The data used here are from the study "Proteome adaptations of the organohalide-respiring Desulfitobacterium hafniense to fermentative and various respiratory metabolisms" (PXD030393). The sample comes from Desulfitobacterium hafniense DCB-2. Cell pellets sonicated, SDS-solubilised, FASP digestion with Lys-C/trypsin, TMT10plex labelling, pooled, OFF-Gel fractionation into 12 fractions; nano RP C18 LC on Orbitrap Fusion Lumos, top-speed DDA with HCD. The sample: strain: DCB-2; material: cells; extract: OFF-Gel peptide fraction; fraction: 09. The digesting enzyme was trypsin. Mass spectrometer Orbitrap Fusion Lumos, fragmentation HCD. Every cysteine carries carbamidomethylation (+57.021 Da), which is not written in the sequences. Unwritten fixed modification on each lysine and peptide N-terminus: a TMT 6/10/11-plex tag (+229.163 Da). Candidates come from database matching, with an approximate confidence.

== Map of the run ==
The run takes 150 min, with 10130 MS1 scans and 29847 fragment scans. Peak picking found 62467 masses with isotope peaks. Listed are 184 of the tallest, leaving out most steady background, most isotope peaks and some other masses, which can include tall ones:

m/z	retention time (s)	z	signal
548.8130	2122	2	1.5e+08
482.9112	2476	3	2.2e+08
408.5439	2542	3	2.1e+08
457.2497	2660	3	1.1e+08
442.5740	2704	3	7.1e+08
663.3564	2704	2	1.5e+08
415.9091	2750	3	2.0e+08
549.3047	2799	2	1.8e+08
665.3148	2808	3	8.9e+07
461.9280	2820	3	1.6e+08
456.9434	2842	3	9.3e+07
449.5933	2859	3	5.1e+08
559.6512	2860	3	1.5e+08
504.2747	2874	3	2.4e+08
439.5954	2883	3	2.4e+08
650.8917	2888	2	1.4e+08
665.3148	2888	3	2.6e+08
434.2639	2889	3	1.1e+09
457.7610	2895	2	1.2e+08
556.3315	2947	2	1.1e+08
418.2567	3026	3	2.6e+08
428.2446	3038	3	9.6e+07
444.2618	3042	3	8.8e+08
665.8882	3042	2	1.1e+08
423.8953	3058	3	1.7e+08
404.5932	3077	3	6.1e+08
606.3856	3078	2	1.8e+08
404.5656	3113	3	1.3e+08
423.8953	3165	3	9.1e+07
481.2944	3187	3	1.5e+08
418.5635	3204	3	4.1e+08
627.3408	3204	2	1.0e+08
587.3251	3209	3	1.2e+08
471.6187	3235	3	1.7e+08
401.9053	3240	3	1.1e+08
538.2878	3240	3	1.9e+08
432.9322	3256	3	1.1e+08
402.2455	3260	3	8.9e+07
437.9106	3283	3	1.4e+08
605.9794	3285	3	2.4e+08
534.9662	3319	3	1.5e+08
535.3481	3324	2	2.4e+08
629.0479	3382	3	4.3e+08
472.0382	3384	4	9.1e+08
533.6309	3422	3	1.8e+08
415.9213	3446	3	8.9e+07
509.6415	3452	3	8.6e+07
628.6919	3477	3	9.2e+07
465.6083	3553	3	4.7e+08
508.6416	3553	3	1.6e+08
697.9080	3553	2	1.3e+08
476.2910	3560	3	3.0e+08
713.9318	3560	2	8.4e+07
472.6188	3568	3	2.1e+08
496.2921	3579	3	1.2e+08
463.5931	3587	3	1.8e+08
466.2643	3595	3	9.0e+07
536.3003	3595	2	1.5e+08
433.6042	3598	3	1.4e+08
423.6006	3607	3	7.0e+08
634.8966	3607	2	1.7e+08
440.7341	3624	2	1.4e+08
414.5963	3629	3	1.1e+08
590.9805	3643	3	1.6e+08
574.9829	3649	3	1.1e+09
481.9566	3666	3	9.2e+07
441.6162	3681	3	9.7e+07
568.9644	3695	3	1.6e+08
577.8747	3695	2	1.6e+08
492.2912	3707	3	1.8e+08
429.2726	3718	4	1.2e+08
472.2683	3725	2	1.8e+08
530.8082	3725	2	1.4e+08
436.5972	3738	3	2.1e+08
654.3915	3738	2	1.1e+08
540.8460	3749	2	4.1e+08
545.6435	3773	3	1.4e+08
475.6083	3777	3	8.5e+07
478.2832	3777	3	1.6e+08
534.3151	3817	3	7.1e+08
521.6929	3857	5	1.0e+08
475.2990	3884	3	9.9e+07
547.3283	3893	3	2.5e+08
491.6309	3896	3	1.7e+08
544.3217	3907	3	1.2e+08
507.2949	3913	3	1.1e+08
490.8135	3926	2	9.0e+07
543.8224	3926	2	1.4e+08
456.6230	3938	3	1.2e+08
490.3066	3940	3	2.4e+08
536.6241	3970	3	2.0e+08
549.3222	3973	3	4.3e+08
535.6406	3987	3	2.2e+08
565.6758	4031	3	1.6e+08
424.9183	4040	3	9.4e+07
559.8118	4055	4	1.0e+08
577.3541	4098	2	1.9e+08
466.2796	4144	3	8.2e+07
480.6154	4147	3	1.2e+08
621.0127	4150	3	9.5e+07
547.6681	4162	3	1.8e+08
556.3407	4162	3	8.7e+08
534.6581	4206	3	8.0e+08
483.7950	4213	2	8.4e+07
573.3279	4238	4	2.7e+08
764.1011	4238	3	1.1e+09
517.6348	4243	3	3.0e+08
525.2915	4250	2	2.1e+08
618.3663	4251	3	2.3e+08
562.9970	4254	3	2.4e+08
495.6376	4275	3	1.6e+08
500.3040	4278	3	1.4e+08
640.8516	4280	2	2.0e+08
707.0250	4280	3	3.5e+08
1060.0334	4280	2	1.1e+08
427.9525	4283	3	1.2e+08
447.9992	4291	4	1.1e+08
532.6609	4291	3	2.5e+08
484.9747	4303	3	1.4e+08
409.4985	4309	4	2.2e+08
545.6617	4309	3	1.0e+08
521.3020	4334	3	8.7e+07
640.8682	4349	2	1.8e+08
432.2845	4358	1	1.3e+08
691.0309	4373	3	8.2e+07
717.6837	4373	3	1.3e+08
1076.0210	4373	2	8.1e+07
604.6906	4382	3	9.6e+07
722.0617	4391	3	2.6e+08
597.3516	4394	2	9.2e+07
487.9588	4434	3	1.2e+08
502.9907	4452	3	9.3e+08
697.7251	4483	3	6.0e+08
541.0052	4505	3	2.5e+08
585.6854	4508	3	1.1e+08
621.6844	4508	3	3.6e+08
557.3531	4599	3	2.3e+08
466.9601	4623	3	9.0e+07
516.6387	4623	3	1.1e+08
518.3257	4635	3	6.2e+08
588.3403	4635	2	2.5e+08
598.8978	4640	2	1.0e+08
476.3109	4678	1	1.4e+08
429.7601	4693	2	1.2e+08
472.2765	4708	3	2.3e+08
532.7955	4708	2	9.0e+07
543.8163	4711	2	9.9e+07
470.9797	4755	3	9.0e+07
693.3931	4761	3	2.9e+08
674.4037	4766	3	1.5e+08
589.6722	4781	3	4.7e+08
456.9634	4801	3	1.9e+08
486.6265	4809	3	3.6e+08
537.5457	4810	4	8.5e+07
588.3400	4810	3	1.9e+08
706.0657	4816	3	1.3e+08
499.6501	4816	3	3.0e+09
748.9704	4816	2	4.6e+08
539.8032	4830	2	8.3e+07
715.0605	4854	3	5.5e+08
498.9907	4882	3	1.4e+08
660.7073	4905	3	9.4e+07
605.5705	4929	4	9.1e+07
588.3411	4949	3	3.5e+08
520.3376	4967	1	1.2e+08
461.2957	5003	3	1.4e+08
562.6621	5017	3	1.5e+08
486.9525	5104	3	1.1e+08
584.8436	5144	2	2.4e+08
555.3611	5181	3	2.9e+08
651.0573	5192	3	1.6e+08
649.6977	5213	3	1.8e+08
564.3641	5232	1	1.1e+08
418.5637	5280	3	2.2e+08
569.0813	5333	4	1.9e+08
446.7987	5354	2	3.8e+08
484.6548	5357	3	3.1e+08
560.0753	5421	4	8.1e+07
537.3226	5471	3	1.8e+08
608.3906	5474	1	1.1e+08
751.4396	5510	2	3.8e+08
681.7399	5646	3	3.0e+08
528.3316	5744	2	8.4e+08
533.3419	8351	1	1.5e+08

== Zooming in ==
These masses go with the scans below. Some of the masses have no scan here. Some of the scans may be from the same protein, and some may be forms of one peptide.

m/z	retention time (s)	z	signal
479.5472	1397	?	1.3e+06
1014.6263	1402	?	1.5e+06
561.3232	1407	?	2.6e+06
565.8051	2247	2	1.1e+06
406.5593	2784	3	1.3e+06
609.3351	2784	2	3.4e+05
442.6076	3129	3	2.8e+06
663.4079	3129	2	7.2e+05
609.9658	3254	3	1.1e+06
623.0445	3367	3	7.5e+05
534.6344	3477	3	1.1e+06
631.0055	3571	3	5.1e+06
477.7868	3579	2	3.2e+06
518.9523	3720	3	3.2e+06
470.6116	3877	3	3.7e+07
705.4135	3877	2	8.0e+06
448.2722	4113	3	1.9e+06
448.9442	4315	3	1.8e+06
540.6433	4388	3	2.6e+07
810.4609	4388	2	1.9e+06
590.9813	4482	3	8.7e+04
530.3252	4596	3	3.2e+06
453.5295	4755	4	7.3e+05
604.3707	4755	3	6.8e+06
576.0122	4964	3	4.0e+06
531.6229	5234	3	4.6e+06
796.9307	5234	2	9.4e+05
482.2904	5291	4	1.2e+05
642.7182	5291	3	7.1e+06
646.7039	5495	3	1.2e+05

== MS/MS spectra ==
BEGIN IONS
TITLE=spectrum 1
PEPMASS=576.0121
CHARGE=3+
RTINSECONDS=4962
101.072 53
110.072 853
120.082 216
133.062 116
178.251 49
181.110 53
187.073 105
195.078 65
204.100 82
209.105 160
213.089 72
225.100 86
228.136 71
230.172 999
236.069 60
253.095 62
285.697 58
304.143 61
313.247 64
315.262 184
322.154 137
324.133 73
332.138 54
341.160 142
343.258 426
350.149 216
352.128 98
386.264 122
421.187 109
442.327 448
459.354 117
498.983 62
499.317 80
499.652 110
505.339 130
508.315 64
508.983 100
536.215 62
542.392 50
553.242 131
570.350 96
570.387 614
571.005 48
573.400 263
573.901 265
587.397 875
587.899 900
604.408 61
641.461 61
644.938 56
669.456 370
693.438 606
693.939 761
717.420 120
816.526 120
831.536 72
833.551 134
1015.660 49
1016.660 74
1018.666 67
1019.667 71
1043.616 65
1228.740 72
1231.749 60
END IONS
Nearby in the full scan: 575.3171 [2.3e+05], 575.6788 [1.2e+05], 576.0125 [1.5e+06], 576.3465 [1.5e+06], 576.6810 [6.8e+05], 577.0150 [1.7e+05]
Matched peaks: y1 +N 133.062, y2 +A 204.100, y3 +H 341.160, y5 +PD 553.242, b1 +I 343.258, b2 +V 442.327, b3 +Q 570.387, b4 +V 669.456, b5 +F 816.526, b6(2+) +K 587.397, b8(2+) +PD 693.438, y2-NH3 187.073, y3-NH3 324.133, y5-NH3 536.215, a1 315.262, a3 542.392, a4 641.461, int(HA-CO) 181.110, int(HA) 209.105, int(PD) 213.089, int(DH-CO) 225.100, int(VQ) 228.136, int(DH) 253.095, int(PDH) 350.149, int(PDHA) 421.187, int(FK) 505.339, int(KPD) 570.350, int(VFK) 604.408, int(FKPD) 717.420, Imm-Q 101.072, Imm-H 110.072, Imm-F 120.082, whole tag 230.172, b6(2+) iso1 587.899, b8(2+) iso1 693.939
Peptide: IVQVFKPDHAN
ID confidence: 99%
Runners-up: none close

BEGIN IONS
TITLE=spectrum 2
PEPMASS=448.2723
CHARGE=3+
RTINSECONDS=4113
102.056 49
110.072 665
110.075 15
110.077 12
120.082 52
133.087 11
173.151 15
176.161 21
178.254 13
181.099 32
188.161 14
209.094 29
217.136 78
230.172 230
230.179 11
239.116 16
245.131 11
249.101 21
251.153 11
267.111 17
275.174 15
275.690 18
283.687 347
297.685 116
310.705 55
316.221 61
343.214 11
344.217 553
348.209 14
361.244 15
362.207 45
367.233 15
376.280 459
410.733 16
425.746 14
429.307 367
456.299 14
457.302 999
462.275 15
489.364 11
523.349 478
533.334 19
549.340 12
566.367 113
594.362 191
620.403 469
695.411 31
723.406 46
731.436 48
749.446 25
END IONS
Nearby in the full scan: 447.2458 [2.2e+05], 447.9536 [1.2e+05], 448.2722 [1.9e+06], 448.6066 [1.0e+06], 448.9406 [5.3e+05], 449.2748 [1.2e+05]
Matched peaks: y1 +K 376.280, y2 +F 523.349, y3 +P 620.403, y3(2+) 310.705, y4 +E 749.446, b1 +N 344.217, b2 +L 457.302, b3 +H 594.362, b3(2+) 297.685, b4 +E 723.406, b4(2+) 362.207, b5(2+) +P 410.733, y4-H2O 731.436, a1 316.221, a2 429.307, a3 566.367, a4 695.411, int(PF-CO) 217.136, int(HE-CO) 239.116, int(PF) 245.131, int(HE-H2O) 249.101, int(LH) 251.153, int(HE) 267.111, Imm-E 102.056, Imm-H 110.072, Imm-F 120.082, whole tag 230.172
Peptide: NLHEPFK
ID confidence: 99%
Runners-up: none close

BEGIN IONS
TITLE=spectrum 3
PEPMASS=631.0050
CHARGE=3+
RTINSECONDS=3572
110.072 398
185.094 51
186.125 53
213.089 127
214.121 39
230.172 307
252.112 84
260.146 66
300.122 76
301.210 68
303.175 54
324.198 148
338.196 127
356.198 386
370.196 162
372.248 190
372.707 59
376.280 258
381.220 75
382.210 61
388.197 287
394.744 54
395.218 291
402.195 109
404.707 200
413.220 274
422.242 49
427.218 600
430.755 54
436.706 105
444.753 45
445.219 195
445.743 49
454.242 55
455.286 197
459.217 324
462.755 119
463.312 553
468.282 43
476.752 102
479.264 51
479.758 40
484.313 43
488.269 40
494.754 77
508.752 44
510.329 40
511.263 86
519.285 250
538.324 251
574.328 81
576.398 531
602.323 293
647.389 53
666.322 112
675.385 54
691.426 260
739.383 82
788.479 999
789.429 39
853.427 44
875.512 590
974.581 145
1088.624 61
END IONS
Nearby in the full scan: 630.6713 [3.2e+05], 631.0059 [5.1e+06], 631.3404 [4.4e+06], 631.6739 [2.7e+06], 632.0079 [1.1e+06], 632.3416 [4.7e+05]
Matched peaks: y1 +K 376.280, y2 +S 463.312, y3 +I 576.398, y4 +D 691.426, y5 +P 788.479, y5(2+) 394.744, y6 +S 875.512, y7 +V 974.581, y8 +N 1088.624, b1 +A 301.210, b2 +A 372.248, b3 +M(ox) 519.285, b4 +M(ox) 666.322, b5(2+) +H 402.195, b6(2+) +N 459.217, b7(2+) +V 508.752, b3-CH4SO 455.286, b4-CH4SO 602.323, b5-CH4SO 739.383, b6-CH4SO 853.427, int(SP) 185.094, int(NV-CO) 186.125, int(PD) 213.089, int(NV) 214.121, int(HN) 252.112, int(SPD) 300.122, Imm-H 110.072, whole tag 230.172
Peptide: AAM(ox)M(ox)HNVSPDISK
ID confidence: 99%
Runners-up: none close

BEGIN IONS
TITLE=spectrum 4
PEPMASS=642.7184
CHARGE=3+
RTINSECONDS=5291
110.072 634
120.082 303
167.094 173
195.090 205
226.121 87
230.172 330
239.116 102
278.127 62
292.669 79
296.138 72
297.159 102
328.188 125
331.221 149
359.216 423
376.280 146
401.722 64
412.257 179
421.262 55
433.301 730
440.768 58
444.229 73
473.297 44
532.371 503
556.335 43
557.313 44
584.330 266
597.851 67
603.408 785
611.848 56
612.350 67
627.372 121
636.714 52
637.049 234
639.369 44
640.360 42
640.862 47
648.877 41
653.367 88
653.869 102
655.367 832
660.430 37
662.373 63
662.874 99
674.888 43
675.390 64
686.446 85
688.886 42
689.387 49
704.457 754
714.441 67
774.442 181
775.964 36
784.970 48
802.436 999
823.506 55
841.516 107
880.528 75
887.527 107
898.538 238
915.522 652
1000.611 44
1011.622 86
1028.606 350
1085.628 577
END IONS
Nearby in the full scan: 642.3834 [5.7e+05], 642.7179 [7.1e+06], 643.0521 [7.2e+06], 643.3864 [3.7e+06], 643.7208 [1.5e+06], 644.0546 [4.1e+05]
Matched peaks: y1 +K 376.280, y2 +G 433.301, y3 +V 532.371, y4 +A 603.408, y5 +T 704.457, y6 +H 841.516, y6(2+) 421.262, y7 +G 898.538, y8 +L 1011.622, b1 +E 359.216, b3 +PQ 584.330, b4 +A 655.367, b5 +F 802.436, b6 +L 915.522, b7 +L 1028.606, b8 +G 1085.628, b9(2+) +H 611.848, b10(2+) +T 662.373, y5-H2O 686.446, y6-H2O 823.506, y6-H2O(2+) 412.257, y7-H2O 880.528, y7-H2O(2+) 440.768, b10-H2O(2+) 653.367, b11-H2O(2+) 688.886, a1 331.221, a3 556.335, a4 627.372, a5 774.442, a6 887.527, a7 1000.611, precursor-H2O(3+) 636.714, precursor-NH3(3+) 637.049, int(GH-CO) 167.094, int(GH) 195.090, int(PQ) 226.121, int(HT) 239.116, int(GHT-H2O) 278.127, int(GHT) 296.138, int(PQA) 297.159, int(PQAF) 444.229, int(PQAFL) 557.313, Imm-H 110.072, Imm-F 120.082, whole tag 230.172, b9(2+) iso1 612.350, b10-H2O(2+) iso1 653.869, b10(2+) iso1 662.874, b11-H2O(2+) iso1 689.387
Peptide: EPQAFLLGHTAVGK
ID confidence: 99%
Runners-up: none close

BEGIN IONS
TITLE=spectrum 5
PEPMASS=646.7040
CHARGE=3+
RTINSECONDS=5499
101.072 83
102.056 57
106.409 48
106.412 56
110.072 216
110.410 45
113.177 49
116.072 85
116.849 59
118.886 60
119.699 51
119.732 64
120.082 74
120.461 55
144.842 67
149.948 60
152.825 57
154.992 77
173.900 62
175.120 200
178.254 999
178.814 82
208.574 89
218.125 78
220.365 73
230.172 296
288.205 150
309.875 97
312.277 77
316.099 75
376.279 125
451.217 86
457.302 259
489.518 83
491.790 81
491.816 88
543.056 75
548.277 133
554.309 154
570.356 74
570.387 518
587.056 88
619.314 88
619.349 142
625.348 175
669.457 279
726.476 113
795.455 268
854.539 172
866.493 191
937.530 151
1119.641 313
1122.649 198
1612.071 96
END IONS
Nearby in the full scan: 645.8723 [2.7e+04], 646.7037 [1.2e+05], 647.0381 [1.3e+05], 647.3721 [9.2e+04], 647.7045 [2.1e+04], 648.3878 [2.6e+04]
Matched peaks: y1 +R 175.120, y2 +I 288.205, y4 +HE 554.309, y5 +A 625.348, y7 +GI 795.455, y8 +A 866.493, y9 +A 937.530, b2 +LN 457.302, b3 +L 570.387, b4 +V 669.457, b5 +G 726.476, b6 +Q 854.539, Imm-Q 101.072, Imm-E 102.056, Imm-H 110.072, whole tag 230.172
Peptide: LNLVGQM(ox)AAGIAHEIR
ID confidence: 99%
Runners-up: none close

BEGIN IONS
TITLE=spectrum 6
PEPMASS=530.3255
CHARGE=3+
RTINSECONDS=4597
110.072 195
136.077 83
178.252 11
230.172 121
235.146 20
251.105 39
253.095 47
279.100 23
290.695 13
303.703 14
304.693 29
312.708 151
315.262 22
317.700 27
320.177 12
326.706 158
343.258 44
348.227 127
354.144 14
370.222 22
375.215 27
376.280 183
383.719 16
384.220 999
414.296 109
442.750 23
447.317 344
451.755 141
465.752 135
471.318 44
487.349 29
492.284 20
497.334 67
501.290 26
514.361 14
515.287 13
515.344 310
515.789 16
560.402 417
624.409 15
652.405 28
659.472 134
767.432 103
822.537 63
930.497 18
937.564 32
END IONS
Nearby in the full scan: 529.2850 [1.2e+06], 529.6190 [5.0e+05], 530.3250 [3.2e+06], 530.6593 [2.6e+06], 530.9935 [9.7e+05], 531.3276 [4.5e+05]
Matched peaks: y1 +K 376.280, y2 +A 447.317, y3 +L 560.402, y4 +V 659.472, y5 +Y 822.537, y6 +D 937.564, b1 +I 343.258, b2 +A 414.296, b3 +T 515.344, b4 +H 652.405, b4(2+) 326.706, b5 +D 767.432, b5(2+) 384.220, b6 +Y 930.497, b6(2+) 465.752, b7(2+) +V 515.287, b3-H2O 497.334, b4-H2O(2+) 317.700, b5-H2O(2+) 375.215, a1 315.262, a3 487.349, a4 624.409, int(DY-CO) 251.105, int(HD) 253.095, int(DY) 279.100, int(THD) 354.144, Imm-H 110.072, Imm-Y 136.077, whole tag 230.172, b7(2+) iso1 515.789
Peptide: IATHDYVLAK
ID confidence: 99%
Runners-up: none close

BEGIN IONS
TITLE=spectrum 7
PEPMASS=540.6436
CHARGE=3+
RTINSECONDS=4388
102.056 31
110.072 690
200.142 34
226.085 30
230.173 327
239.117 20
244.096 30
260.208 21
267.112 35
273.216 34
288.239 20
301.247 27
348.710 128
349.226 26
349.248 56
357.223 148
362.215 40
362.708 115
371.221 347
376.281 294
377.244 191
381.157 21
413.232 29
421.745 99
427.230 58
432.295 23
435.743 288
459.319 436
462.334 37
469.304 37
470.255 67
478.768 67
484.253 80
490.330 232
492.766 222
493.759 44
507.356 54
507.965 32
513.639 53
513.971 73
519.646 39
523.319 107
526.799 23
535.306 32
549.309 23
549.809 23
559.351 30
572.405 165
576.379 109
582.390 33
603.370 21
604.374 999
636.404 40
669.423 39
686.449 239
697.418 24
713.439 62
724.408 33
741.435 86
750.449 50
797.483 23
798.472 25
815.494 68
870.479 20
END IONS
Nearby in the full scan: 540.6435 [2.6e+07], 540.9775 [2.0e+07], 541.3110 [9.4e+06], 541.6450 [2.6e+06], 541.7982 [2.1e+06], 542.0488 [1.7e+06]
Matched peaks: y1 +K 376.281, y2 +M(ox) 523.319, y3 +L 636.404, y4 +N 750.449, b1 +F 377.244, b2 +L 490.330, b3 +N 604.374, b4 +H 741.435, b4(2+) 371.221, b5 +E 870.479, b5(2+) 435.743, b6(2+) +N 492.766, b7(2+) +L 549.309, y2-CH4SO 459.319, y3-CH4SO 572.405, y4-CH4SO 686.449, y5-CH4SO 815.494, b4-NH3 724.408, b4-H2O(2+) 362.215, b4-NH3(2+) 362.708, b5-NH3(2+) 427.230, b6-NH3(2+) 484.253, a1 349.248, a2 462.334, a3 576.379, a4 713.439, int(EN-H2O) 226.085, int(HE-CO) 239.117, int(EN) 244.096, int(HE) 267.112, int(NHE) 381.157, Imm-E 102.056, Imm-H 110.072, whole tag 230.173, b7(2+) iso1 549.809
Peptide: FLNHENLM(ox)K
ID confidence: 99%
Runners-up: none close

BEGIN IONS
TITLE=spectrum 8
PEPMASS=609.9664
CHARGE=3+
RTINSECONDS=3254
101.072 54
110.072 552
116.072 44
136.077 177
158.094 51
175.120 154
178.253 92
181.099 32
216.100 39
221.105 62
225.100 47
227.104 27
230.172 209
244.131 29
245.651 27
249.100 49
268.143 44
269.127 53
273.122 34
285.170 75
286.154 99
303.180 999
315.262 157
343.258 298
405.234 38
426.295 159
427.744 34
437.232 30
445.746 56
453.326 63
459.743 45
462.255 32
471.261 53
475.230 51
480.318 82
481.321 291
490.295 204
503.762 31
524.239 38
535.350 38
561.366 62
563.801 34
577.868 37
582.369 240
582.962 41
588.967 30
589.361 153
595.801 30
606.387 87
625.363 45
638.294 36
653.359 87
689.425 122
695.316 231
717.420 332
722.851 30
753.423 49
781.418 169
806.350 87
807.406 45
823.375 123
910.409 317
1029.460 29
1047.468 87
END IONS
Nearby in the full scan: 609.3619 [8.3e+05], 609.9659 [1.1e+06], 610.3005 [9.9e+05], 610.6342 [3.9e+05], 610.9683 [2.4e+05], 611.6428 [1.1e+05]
Matched peaks: y1 +R 175.120, y2 +Q 303.180, y4 +GD 475.230, y5 +Y 638.294, y6 +G 695.316, y7 +Q 823.375, y8 +S 910.409, y9 +H 1047.468, y9(2+) 524.239, b1 +L 343.258, b2 +M(ox) 490.295, b3 +Y 653.359, b4 +Q 781.418, b5(2+) +H 459.743, b8(2+) +SQG 595.801, y1-NH3 158.094, y2-H2O 285.170, y2-NH3 286.154, y7-NH3 806.350, y9-H2O 1029.460, b2-CH4SO 426.295, b3-CH4SO 589.361, b4-CH4SO 717.420, a1 315.262, a3 625.363, a4 753.423, int(SQ) 216.100, int(HS) 225.100, int(SQG) 273.122, Imm-Q 101.072, Imm-H 110.072, Imm-Y 136.077, whole tag 230.172
Peptide: LM(ox)YQHSQGYGDQR
ID confidence: 99%
Runners-up: none close

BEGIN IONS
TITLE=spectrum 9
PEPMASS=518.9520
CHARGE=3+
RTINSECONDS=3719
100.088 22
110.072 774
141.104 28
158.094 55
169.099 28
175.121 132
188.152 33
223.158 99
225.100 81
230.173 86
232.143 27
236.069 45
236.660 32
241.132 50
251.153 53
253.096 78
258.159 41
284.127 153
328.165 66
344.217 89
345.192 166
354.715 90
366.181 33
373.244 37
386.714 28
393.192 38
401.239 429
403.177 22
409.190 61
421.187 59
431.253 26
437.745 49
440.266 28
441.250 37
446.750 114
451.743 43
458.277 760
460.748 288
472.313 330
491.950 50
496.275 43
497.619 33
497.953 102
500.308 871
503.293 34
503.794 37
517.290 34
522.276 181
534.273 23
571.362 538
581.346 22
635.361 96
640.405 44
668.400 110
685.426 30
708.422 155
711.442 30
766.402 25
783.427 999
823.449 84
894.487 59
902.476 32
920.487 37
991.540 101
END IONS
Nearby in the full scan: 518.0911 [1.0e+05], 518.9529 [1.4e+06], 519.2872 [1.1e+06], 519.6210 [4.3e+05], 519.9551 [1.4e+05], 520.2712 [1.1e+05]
Matched peaks: y1 +R 175.121, y3 +SM(ox) 409.190, y4 +I 522.276, y5 +I 635.361, y6(2+) +H 386.714, b1 +N 344.217, b2 +G 401.239, b3 +V 500.308, b5 +PA 668.400, b6 +D 783.427, b7 +H 920.487, b7(2+) 460.748, b8(2+) +I 517.290, y1-NH3 158.094, y2-CH4SO 258.159, y3-CH4SO 345.192, y4-CH4SO 458.277, y5-CH4SO 571.362, y6-CH4SO 708.422, y6-CH4SO(2+) 354.715, y7-CH4SO 823.449, y8-CH4SO 894.487, y9-CH4SO 991.540, b6-NH3 766.402, b7-H2O 902.476, b7-H2O(2+) 451.743, a2 373.244, a3 472.313, a5 640.405, precursor-CH4SO(3+) 497.619, int(PA-CO) 141.104, int(PA) 169.099, int(HI-CO) 223.158, int(DH-CO) 225.100, int(HI) 251.153, int(DH) 253.096, int(PAD) 284.127, int(DHI) 366.181, int(PADH) 421.187, int(PADHI) 534.273, Imm-H 110.072, whole tag 230.173
Peptide: NGVPADHIISM(ox)R
ID confidence: 99%
Runners-up: none close

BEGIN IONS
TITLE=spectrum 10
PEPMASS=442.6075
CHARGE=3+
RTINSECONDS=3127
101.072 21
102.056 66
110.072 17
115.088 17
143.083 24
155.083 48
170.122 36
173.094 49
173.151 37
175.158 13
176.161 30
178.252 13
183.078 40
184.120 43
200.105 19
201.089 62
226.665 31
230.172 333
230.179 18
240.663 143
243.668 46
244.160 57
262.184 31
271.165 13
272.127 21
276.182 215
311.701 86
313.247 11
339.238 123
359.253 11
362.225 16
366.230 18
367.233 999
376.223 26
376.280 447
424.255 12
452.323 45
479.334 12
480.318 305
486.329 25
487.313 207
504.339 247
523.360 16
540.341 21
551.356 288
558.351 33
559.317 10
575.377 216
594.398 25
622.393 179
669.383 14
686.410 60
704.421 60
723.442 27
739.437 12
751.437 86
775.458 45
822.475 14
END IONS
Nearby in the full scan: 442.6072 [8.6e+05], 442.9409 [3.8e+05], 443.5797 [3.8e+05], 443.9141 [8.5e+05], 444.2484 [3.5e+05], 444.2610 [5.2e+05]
Matched peaks: y1 +K 376.280, y2 +Q 504.339, y3 +A 575.377, y4 +E 704.421, y5 +A 775.458, b1 +H 367.233, b1(2+) 184.120, b2 +I 480.318, b2(2+) 240.663, b3 +A 551.356, b3(2+) 276.182, b4 +A 622.393, b4(2+) 311.701, b5 +E 751.437, b5(2+) 376.223, b6 +A 822.475, y1-NH3 359.253, y2-H2O 486.329, y2-NH3 487.313, y2-NH3(2+) 244.160, y3-NH3 558.351, y4-H2O 686.410, a1 339.238, a2 452.323, a3 523.360, a4 594.398, a5 723.442, int(AA-CO) 115.088, int(AA) 143.083, int(AE-CO) 173.094, int(AE-H2O) 183.078, int(AQ) 200.105, int(AE) 201.089, int(AAE) 272.127, Imm-Q 101.072, Imm-E 102.056, Imm-H 110.072, whole tag 230.172
Peptide: HIAAEAQK
ID confidence: 99%
Runners-up: none close

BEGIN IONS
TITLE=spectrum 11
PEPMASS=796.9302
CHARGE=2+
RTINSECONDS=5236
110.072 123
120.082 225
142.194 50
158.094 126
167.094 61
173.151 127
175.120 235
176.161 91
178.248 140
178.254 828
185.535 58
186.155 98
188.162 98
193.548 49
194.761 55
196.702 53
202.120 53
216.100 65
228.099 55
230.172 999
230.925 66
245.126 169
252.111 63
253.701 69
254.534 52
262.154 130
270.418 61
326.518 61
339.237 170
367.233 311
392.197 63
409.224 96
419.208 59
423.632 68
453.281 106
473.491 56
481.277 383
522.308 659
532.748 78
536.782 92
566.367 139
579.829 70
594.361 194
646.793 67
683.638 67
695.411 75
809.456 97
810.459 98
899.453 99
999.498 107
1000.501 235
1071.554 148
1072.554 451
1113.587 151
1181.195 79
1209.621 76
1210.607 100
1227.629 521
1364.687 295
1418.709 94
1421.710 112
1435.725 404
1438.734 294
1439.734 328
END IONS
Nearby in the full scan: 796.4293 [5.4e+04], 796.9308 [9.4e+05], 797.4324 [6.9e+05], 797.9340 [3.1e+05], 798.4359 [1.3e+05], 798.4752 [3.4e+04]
Matched peaks: y1 +R 175.120, y2 +S 262.154, y3 +F 409.224, y4 +L 522.308, y8 999.498, b1 +H 367.233, b2 +N 481.277, b3 +I 594.361, b4 +T 695.411, b5 +N 809.456, b7 +FD 1071.554, y1-NH3 158.094, y2-NH3 245.126, y3-NH3 392.197, a1 339.237, a2 453.281, a3 566.367, Imm-H 110.072, Imm-F 120.082, whole tag 230.172, b5 iso1 810.459
Peptide: HNITNFDLFSR
ID confidence: 99%
Runners-up: none close

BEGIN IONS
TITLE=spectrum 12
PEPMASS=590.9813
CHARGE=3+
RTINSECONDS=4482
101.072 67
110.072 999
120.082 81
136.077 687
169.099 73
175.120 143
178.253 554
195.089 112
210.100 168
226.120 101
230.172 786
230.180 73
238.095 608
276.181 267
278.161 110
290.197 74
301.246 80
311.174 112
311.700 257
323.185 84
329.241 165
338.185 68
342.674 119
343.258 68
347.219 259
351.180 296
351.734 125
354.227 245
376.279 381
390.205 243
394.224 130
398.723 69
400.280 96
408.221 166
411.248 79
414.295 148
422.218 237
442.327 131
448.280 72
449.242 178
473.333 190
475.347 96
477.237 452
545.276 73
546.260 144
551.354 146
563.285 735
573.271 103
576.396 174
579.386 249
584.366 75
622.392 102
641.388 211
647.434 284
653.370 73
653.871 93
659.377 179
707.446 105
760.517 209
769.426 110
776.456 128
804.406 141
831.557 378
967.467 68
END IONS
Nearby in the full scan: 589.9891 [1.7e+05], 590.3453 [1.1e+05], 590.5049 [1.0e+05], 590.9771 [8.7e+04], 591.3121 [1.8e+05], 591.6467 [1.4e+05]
Matched peaks: y1 +R 175.120, y2 +Y 338.185, y6 804.406, y7 +Y 967.467, b1 +L 343.258, b2 +G 400.280, b4 +PS 584.366, b5 +G 641.388, Imm-H 110.072, Imm-Y 136.077, whole tag 230.172
Peptide: LGPSGYYTEVHYR
ID confidence: 90%
Runners-up: none close

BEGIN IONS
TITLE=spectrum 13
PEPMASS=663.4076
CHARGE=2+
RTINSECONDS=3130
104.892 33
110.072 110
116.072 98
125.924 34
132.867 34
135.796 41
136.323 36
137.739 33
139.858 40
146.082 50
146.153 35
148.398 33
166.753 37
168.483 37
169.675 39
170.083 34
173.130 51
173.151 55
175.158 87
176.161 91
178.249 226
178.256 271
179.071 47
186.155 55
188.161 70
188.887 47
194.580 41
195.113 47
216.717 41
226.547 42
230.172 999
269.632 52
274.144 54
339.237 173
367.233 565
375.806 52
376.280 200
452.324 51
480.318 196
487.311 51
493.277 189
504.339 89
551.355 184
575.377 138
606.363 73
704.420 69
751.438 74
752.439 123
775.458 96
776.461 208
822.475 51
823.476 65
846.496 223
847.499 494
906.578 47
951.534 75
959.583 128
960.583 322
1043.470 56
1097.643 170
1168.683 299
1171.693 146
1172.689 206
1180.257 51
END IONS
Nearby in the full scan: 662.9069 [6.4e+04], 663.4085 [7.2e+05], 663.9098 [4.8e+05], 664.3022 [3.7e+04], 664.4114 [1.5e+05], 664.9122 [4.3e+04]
Same neutral mass as scan 10, in a different charge state and at about the same time. Shared peaks include that scan's b3, b5, b6, y1, y2, y3, y4 and y5.
Matched peaks: y1 +K 376.280, y2 +Q 504.339, y3 +A 575.377, y4 +E 704.420, y5 +A 775.458, y6 +A 846.496, y7 +I 959.583, b1 +H 367.233, b2 +I 480.318, b3 +A 551.355, b5 +AE 751.438, b6 +A 822.475, y2-NH3 487.311, a1 339.237, a2 452.324, Imm-H 110.072, whole tag 230.172
Peptide: HIAAEAQK
ID confidence: 99%
Runners-up: none close

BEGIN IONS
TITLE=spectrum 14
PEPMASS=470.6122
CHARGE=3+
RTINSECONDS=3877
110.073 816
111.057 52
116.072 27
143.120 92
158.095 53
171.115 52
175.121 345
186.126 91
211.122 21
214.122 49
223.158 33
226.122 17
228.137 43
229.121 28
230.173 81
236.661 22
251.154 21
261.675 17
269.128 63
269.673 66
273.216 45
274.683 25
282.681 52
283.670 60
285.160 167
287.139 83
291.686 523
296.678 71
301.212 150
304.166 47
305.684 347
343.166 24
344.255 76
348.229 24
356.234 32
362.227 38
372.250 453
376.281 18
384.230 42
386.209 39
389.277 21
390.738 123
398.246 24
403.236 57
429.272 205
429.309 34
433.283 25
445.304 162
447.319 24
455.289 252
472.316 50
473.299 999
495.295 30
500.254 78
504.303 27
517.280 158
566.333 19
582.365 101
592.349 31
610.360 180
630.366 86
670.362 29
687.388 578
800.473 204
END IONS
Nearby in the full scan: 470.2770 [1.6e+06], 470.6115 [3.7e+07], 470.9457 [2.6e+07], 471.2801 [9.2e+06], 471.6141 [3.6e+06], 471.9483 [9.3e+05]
Matched peaks: y1 +R 175.121, y2 +E 304.166, y3 +V 403.236, y4 +N 517.280, y5 +I 630.366, y6 +G 687.388, y7 +L 800.473, b1 +A 301.212, b2 +A 372.250, b3 +T 473.299, b4 +H 610.360, b4(2+) 305.684, b5(2+) +L 362.227, b6(2+) +G 390.738, b8(2+) +IN 504.303, y1-NH3 158.095, y2-NH3 287.139, y3-NH3 386.209, y4-NH3 500.254, y6-NH3 670.362, b3-H2O 455.289, b4-H2O 592.349, b4-H2O(2+) 296.678, b8-H2O(2+) 495.295, a1 273.216, a2 344.255, a3 445.304, a4 582.365, int(LG-CO) 143.120, int(LG) 171.115, int(NV-CO) 186.126, int(NV) 214.122, int(HL-CO) 223.158, int(IN) 228.137, int(VE) 229.121, int(HL) 251.154, int(GIN) 285.160, int(NVE) 343.166, int(GINV) 384.230, int(LGIN) 398.246, Imm-H 110.073, whole tag 230.173
Peptide: AATHLGINVER
ID confidence: 99%
Runners-up: none close

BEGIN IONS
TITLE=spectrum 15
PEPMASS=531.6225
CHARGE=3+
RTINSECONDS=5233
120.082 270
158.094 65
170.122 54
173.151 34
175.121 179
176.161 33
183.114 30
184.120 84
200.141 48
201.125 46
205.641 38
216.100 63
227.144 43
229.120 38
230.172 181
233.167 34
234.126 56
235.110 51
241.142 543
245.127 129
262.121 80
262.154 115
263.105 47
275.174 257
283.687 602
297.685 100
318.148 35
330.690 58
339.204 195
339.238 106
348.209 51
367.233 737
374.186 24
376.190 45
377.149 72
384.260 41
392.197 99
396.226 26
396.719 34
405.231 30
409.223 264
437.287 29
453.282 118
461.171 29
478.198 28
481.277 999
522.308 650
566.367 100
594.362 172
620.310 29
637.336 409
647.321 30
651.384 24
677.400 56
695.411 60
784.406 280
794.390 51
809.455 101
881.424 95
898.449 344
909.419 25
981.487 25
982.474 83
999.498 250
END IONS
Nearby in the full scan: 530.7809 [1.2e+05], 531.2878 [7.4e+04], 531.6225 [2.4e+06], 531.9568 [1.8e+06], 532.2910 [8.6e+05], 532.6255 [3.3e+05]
The same neutral mass as scan 11, in a different charge state and at about the same time. The peaks in common include that scan's b3, b4, b5, y1, y2, y3, y4 and y8.
Matched peaks: y1 +R 175.121, y2 +S 262.154, y3 +F 409.223, y4 +L 522.308, y5 +D 637.336, y6 +F 784.406, y7 +N 898.449, y8 +T 999.498, b1 +H 367.233, b1(2+) 184.120, b2 +N 481.277, b2(2+) 241.142, b3 +I 594.362, b3(2+) 297.685, b4 +T 695.411, b4(2+) 348.209, b5 +N 809.455, b5(2+) 405.231, y1-NH3 158.094, y2-NH3 245.127, y3-NH3 392.197, y5-NH3 620.310, y7-NH3 881.424, y8-H2O 981.487, y8-NH3 982.474, b4-H2O 677.400, b4-H2O(2+) 339.204, b5-H2O(2+) 396.226, b5-NH3(2+) 396.719, a1 339.238, a2 453.282, a3 566.367, int(DL-CO) 201.125, int(TN) 216.100, int(DL) 229.120, int(NF-CO) 234.126, int(FS) 235.110, int(NF) 262.121, int(FD) 263.105, int(FDL) 376.190, int(NFD) 377.149, int(TNFD) 478.198, Imm-F 120.082, whole tag 230.172
Peptide: HNITNFDLFSR
ID confidence: 99%
Runners-up: none close

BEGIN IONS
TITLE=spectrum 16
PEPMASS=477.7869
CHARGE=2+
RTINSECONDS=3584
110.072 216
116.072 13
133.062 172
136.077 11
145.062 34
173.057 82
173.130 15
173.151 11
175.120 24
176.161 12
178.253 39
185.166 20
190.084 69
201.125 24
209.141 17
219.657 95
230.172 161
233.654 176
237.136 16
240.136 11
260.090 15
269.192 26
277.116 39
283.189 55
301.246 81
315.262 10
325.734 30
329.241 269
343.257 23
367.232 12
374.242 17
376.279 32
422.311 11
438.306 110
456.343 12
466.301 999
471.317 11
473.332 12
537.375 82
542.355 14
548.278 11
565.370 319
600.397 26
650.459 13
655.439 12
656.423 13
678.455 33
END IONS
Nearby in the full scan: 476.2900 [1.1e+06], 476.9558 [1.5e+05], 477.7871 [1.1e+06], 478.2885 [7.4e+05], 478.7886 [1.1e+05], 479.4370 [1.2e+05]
Matched peaks: y1 +N 133.062, y2 +G 190.084, y3 +S 277.116, b1 +V 329.241, b2 +H 466.301, b3 +V 565.370, b4 +I 678.455, y2-NH3 173.057, y3-NH3 260.090, b5-H2O(2+) 374.242, a1 301.246, a2 438.306, a3 537.375, a4 650.459, int(SG) 145.062, int(IS-CO) 173.130, int(IS) 201.125, int(HV-CO) 209.141, int(HV) 237.136, Imm-H 110.072, whole tag 230.172
Peptide: VHVISGN
ID confidence: 98%
Runners-up: none close

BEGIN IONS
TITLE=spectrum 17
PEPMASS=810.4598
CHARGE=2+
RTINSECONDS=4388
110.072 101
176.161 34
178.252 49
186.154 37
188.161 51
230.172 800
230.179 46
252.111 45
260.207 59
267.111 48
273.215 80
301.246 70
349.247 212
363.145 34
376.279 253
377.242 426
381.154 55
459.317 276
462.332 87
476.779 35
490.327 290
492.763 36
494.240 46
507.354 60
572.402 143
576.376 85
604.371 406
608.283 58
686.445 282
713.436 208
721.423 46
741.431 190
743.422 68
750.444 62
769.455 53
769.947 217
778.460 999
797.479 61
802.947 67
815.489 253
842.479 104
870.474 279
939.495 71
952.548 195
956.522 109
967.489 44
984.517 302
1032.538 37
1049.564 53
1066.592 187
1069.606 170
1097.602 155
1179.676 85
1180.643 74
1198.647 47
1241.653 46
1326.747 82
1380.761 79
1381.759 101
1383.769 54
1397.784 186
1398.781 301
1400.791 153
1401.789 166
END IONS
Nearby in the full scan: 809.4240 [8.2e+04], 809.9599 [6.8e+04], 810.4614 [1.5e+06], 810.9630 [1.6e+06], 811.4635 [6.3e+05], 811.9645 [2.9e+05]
Same neutral mass as scan 7, in a different charge state and at about the same time. The peaks in common include that scan's b1, b2, b3, b4, b5, b6(2+), y1 and y4.
Matched peaks: y1 +K 376.279, y4 +NLM(ox) 750.444, b1 +F 377.242, b2 +L 490.327, b3 +N 604.371, b4 +H 741.431, b5 +E 870.474, b6 +N 984.517, b6(2+) 492.763, b7 +L 1097.602, y2-CH4SO 459.317, y3-CH4SO 572.402, y4-CH4SO 686.445, y5-CH4SO 815.489, y6-CH4SO 952.548, y7-CH4SO 1066.592, y8-CH4SO 1179.676, b6-NH3 967.489, b8-CH4SO 1180.643, a1 349.247, a2 462.332, a3 576.376, a4 713.436, a5 842.479, a6 956.522, a7 1069.606, precursor-CH4SO(2+) 778.460, int(NHE-H2O) 363.145, int(NHE) 381.154, int(LNHE) 494.240, Imm-H 110.072, whole tag 230.172
Peptide: FLNHENLM(ox)K
ID confidence: 99%
Runners-up: none close

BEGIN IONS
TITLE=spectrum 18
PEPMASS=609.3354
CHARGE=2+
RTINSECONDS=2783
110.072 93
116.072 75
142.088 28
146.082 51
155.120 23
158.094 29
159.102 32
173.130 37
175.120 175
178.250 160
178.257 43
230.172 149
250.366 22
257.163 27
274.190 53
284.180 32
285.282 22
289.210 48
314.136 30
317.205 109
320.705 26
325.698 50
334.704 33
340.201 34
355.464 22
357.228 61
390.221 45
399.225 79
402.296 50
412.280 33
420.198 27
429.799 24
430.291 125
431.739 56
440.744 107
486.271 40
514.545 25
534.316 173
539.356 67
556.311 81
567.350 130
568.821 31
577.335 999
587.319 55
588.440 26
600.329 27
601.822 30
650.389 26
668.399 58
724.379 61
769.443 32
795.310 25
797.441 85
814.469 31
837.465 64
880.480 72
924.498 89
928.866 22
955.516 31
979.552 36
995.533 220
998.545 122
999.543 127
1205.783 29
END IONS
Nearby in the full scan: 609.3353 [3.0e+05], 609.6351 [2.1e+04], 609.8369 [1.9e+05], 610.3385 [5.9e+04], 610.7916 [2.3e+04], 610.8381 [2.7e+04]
Matched peaks: y1 +R 175.120, y2 +V 274.190, b1 +S 317.205, b2 +L 430.291, b3 +H 567.350, b4 +T 668.399, b4(2+) 334.704, b5 +E 797.441, b5(2+) 399.225, y1-NH3 158.094, y2-NH3 257.163, y3-CH4SO 357.228, y4-CH4SO 486.271, y5-CH4SO 587.319, y6-CH4SO 724.379, y7-CH4SO 837.465, b2-H2O 412.280, b4-H2O 650.389, b4-H2O(2+) 325.698, b5-H2O(2+) 390.221, b6-CH4SO 880.480, b7-CH4SO 979.552, a1 289.210, a2 402.296, a3 539.356, a5 769.443, precursor-CH4SO(2+) 577.335, precursor-H2O(2+) 600.329, Imm-H 110.072, whole tag 230.172
Peptide: SLHTEM(ox)VR
ID confidence: 99%
Runners-up: none close

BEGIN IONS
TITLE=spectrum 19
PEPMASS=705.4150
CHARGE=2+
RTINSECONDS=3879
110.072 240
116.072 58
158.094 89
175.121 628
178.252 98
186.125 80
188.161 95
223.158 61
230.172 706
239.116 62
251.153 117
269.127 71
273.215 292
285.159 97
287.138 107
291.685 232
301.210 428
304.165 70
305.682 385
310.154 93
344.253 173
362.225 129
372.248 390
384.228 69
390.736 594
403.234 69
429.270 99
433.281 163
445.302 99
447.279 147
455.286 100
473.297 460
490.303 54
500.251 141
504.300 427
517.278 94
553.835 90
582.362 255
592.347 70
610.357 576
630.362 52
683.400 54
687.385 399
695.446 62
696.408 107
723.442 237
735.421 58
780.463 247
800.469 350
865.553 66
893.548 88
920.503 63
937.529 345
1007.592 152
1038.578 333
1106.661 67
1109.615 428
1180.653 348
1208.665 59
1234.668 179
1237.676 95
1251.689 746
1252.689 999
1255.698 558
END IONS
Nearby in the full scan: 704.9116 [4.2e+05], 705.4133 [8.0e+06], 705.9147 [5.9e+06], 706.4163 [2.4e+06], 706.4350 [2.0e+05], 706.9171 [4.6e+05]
Same neutral mass as scan 14, at another charge and at about the same time. The peaks in common include scan 14's b8(2+), y1, y2, y3, y4, y5, y6 and y7.
Matched peaks: y1 +R 175.121, y2 +E 304.165, y3 +V 403.234, y4 +N 517.278, y5 +I 630.362, y6 +G 687.385, y7 +L 800.469, y8 +H 937.529, y9 +T 1038.578, y10 +A 1109.615, b1 +A 301.210, b2 +A 372.248, b3 +T 473.297, b4 +H 610.357, b5 +L 723.442, b5(2+) 362.225, b6 +G 780.463, b6(2+) 390.736, b7 +I 893.548, b7(2+) 447.279, b8 +N 1007.592, b8(2+) 504.300, b9 +V 1106.661, b9(2+) 553.835, y1-NH3 158.094, y2-NH3 287.138, y4-NH3 500.251, y8-NH3 920.503, b3-H2O 455.286, b4-H2O 592.347, a1 273.215, a2 344.253, a3 445.302, a4 582.362, a5 695.446, a7 865.553, precursor-H2O(2+) 696.408, int(HL-CO) 223.158, int(TH) 239.116, int(HL) 251.153, int(GIN) 285.159, int(ATH) 310.154, int(GINV) 384.228, Imm-H 110.072, whole tag 230.172
Peptide: AATHLGINVER
ID confidence: 99%
Runners-up: none close

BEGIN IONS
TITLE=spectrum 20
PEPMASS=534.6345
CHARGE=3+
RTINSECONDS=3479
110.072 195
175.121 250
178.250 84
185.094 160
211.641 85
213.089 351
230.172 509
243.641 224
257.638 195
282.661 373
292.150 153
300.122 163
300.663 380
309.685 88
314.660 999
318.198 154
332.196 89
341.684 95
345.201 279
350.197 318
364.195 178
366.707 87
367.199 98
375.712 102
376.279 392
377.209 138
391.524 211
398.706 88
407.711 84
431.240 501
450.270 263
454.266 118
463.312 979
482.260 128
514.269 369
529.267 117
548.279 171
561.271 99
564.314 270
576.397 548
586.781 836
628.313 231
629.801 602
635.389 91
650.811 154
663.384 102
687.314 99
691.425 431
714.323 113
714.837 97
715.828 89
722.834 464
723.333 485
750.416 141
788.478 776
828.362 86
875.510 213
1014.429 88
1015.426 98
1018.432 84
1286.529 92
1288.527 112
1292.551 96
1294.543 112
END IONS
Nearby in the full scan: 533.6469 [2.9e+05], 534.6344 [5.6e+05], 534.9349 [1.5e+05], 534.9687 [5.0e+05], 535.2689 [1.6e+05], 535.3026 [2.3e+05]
Compared with scan 3, this peptide measures about 289.11 Da lighter. Recurring here: scan 3's y1, y2, y3, y4, y5 and y6. Shifted by that mass, divided by the ion's charge: scan 3's b4 to 377.209 (b1 here), b5(2+) to 257.638 (b2(2+) here), b6(2+) to 314.660 (b3(2+) here), b7(2+) to 364.195 (b4(2+) here).
Matched peaks: y1 +K 376.279, y2 +S 463.312, y3 +I 576.397, y4 +D 691.425, y5 +P 788.478, y6 +S 875.510, b1 +M(ox) 377.209, b2 +H 514.269, b2(2+) 257.638, b3 +N 628.313, b3(2+) 314.660, b4(2+) +V 364.195, b5(2+) +S 407.711, b2-CH4SO 450.270, b3-CH4SO 564.314, b4-CH4SO 663.384, b5-CH4SO 750.416, b5-H2O(2+) 398.706, int(SPD) 300.122, Imm-H 110.072, whole tag 230.172
Peptide: M(ox)HNVSPDISK
ID confidence: 99%
Runners-up: none close

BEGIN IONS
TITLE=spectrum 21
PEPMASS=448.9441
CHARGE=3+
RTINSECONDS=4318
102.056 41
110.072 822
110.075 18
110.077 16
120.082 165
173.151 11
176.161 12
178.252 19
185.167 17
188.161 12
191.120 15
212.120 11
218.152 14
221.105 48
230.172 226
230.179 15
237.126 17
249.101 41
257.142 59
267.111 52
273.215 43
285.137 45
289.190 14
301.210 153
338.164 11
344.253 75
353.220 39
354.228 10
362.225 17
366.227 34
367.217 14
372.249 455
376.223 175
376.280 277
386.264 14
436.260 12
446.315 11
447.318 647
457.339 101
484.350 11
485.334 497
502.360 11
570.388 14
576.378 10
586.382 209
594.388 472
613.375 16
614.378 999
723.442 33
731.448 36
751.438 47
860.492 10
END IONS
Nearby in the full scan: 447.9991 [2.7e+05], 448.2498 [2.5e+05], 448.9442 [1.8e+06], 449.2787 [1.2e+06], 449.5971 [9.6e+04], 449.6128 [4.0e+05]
Matched peaks: y1 +K 376.280, y2 +A 447.318, y3 +F 594.388, y4 +H 731.448, y4(2+) 366.227, y5 +E 860.492, b1 +A 301.210, b2 +A 372.249, b3 +L 485.334, b4 +E 614.378, b5 +H 751.438, b5(2+) 376.223, y3-H2O 576.378, b5-H2O(2+) 367.217, a1 273.215, a2 344.253, a3 457.339, a4 586.382, a5 723.442, int(EH-H2O) 249.101, int(HF-CO) 257.142, int(EH) 267.111, int(HF) 285.137, Imm-E 102.056, Imm-H 110.072, Imm-F 120.082, whole tag 230.172
Peptide: AALEHFAK
ID confidence: 99%
Runners-up: none close

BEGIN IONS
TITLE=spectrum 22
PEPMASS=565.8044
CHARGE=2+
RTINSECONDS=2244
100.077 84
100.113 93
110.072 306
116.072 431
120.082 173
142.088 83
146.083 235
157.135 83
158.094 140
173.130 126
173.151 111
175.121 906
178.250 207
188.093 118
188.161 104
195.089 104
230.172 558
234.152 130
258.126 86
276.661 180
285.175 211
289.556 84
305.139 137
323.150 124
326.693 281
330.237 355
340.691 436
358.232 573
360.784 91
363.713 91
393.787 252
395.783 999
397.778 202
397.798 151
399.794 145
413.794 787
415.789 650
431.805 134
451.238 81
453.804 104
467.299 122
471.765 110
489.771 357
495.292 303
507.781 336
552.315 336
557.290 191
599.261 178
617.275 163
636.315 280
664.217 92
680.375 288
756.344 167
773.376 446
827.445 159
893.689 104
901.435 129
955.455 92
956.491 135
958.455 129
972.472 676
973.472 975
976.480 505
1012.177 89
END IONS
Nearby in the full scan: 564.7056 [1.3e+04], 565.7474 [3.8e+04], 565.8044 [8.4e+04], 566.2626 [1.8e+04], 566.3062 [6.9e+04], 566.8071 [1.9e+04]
Matched peaks: y1 +R 175.121, y3 +FE 451.238, y5 +GQ 636.315, y6 +H 773.376, b1 +Q 358.232, b2 +H 495.292, b3 +G 552.315, b4 +Q 680.375, b4(2+) 340.691, b5 +F 827.445, b6 +E 956.491, y1-NH3 158.094, y6-NH3 756.344, a1 330.237, a2 467.299, precursor-NH3(2+) 557.290, int(HGQ) 323.150, Imm-H 110.072, Imm-F 120.082, whole tag 230.172
Peptide: QHGQFER
ID confidence: 99%
Runners-up: none close

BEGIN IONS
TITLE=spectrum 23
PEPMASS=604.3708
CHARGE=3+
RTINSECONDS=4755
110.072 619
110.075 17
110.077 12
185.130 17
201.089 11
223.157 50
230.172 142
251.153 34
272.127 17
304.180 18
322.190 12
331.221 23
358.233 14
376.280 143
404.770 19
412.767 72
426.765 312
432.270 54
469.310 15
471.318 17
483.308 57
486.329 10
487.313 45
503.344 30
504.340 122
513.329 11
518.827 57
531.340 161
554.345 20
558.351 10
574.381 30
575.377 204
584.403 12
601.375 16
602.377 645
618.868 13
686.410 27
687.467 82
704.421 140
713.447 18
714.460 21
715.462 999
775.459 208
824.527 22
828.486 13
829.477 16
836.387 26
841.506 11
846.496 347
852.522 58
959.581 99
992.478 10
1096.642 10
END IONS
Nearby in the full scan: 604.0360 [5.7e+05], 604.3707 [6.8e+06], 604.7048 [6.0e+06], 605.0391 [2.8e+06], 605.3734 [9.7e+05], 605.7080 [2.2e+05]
Compared with scan 10, the neutral mass is about 485.29 Da heavier. Shared peaks include scan 10's y1, y2, y3, y4 and y5. Moved by the same mass, divided by the ion's charge: that scan's b1 to 852.522 (b6 here), b1(2+) to 426.765 (b6(2+) here), b2(2+) to 483.308 (b7(2+) here), b3(2+) to 518.827 (b8(2+) here), b4(2+) to 554.345 (b9(2+) here).
Matched peaks: y1 +K 376.280, y2 +Q 504.340, y3 +A 575.377, y4 +E 704.421, y5 +A 775.459, y6 +A 846.496, y7 +I 959.581, y8 +H 1096.642, b1 +T 331.221, b2 +T 432.270, b3 +V 531.340, b4 +A 602.377, b5 +L 715.462, b6 +H 852.522, b6(2+) 426.765, b7(2+) +I 483.308, b8(2+) +A 518.827, b9(2+) +A 554.345, b10(2+) +E 618.868, y2-H2O 486.329, y2-NH3 487.313, y3-NH3 558.351, y4-H2O 686.410, y6-H2O 828.486, y6-NH3 829.477, b3-H2O 513.329, a3 503.344, a4 574.381, a5 687.467, a6 824.527, int(AL) 185.130, int(AE) 201.089, int(LH-CO) 223.157, int(LH) 251.153, int(AAE) 272.127, int(ALH) 322.190, Imm-H 110.072, whole tag 230.172
Peptide: TTVALHIAAEAQK
ID confidence: 99%
Runners-up: none close

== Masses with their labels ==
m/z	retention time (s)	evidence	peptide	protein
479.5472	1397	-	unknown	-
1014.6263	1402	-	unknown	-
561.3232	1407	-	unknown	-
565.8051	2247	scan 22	QHGQFER	Transport system permease protein (B8G1L7)
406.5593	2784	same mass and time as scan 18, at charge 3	SLHTEM(ox)VR	histidine kinase (B8G1J5)
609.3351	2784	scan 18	SLHTEM(ox)VR	histidine kinase (B8G1J5)
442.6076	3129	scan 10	HIAAEAQK	recA
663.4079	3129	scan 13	HIAAEAQK	recA
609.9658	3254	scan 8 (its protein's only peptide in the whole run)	LM(ox)YQHSQGYGDQR	Urocanate reductase (B8FUZ4) (rests on one peptide)
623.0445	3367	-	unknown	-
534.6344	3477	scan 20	M(ox)HNVSPDISK	Molydopterin dinucleotide-binding region (B8FQQ5)
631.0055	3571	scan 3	AAM(ox)M(ox)HNVSPDISK	Molydopterin dinucleotide-binding region (B8FQQ5)
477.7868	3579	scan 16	VHVISGN	AAA ATPase (B8FVS7)
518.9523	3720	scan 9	NGVPADHIISM(ox)R	ATPase (B8G0D2)
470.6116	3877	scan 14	AATHLGINVER	Transport system permease protein (B8G1L7)
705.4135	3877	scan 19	AATHLGINVER	Transport system permease protein (B8G1L7)
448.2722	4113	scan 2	NLHEPFK	histidine kinase (B8G1J5)
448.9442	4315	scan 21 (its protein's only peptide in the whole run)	AALEHFAK	Transcriptional regulator, TetR family (B8G2G1) (rests on one peptide)
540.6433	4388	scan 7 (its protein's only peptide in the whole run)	FLNHENLM(ox)K	SNARE associated Golgi protein (B8G0Z4) (rests on one peptide)
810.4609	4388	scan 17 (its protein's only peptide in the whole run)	FLNHENLM(ox)K	SNARE associated Golgi protein (B8G0Z4) (rests on one peptide)
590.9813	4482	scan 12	LGPSGYYTEVHYR	Molydopterin dinucleotide-binding region (B8FQQ5)
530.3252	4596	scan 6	IATHDYVLAK	AAA ATPase (B8FVS7)
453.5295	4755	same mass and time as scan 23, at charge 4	TTVALHIAAEAQK	recA
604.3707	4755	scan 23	TTVALHIAAEAQK	recA
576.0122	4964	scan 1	IVQVFKPDHAN	AAA ATPase (B8FVS7)
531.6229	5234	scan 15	HNITNFDLFSR	ATPase (B8G0D2)
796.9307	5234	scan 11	HNITNFDLFSR	ATPase (B8G0D2)
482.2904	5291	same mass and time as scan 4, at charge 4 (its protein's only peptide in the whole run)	EPQAFLLGHTAVGK	Electron transfer flavoprotein alpha/beta-subunit (B8FXG5) (rests on one peptide)
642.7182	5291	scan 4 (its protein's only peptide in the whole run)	EPQAFLLGHTAVGK	Electron transfer flavoprotein alpha/beta-subunit (B8FXG5) (rests on one peptide)
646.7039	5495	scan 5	LNLVGQM(ox)AAGIAHEIR	histidine kinase (B8G1J5)

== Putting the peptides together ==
- Scans 1, 6 and 16: 3 peptides of AAA ATPase (Dhaf_0648, B8FVS7). These scans cover residues 63-73, 89-95 and 273-282 of its 340 residues.
- Scans 2, 5 and 18: 3 peptides of histidine kinase (Dhaf_3229, B8G1J5). These scans cover residues 250-256, 380-387 and 391-406 of its 610 residues.
- Scans 3, 12 and 20: 3 peptides of Molydopterin dinucleotide-binding region (Dhaf_1904, B8FQQ5). These scans cover residues 378-390 and 555-567 of its 753 residues.
- Scans 9, 11 and 15: 2 peptides of ATPase (Dhaf_4874, B8G0D2). These scans cover residues 45-56 and 205-215 of its 399 residues.
- Scans 10, 13 and 23: 2 peptides of Protein RecA (recA, B8G068). These scans cover residues 74-86 of its 346 residues.
- Scans 14, 19 and 22: 2 peptides of Transport system permease protein (Dhaf_3251, B8G1L7). These scans cover residues 153-159 and 237-247 of its 345 residues.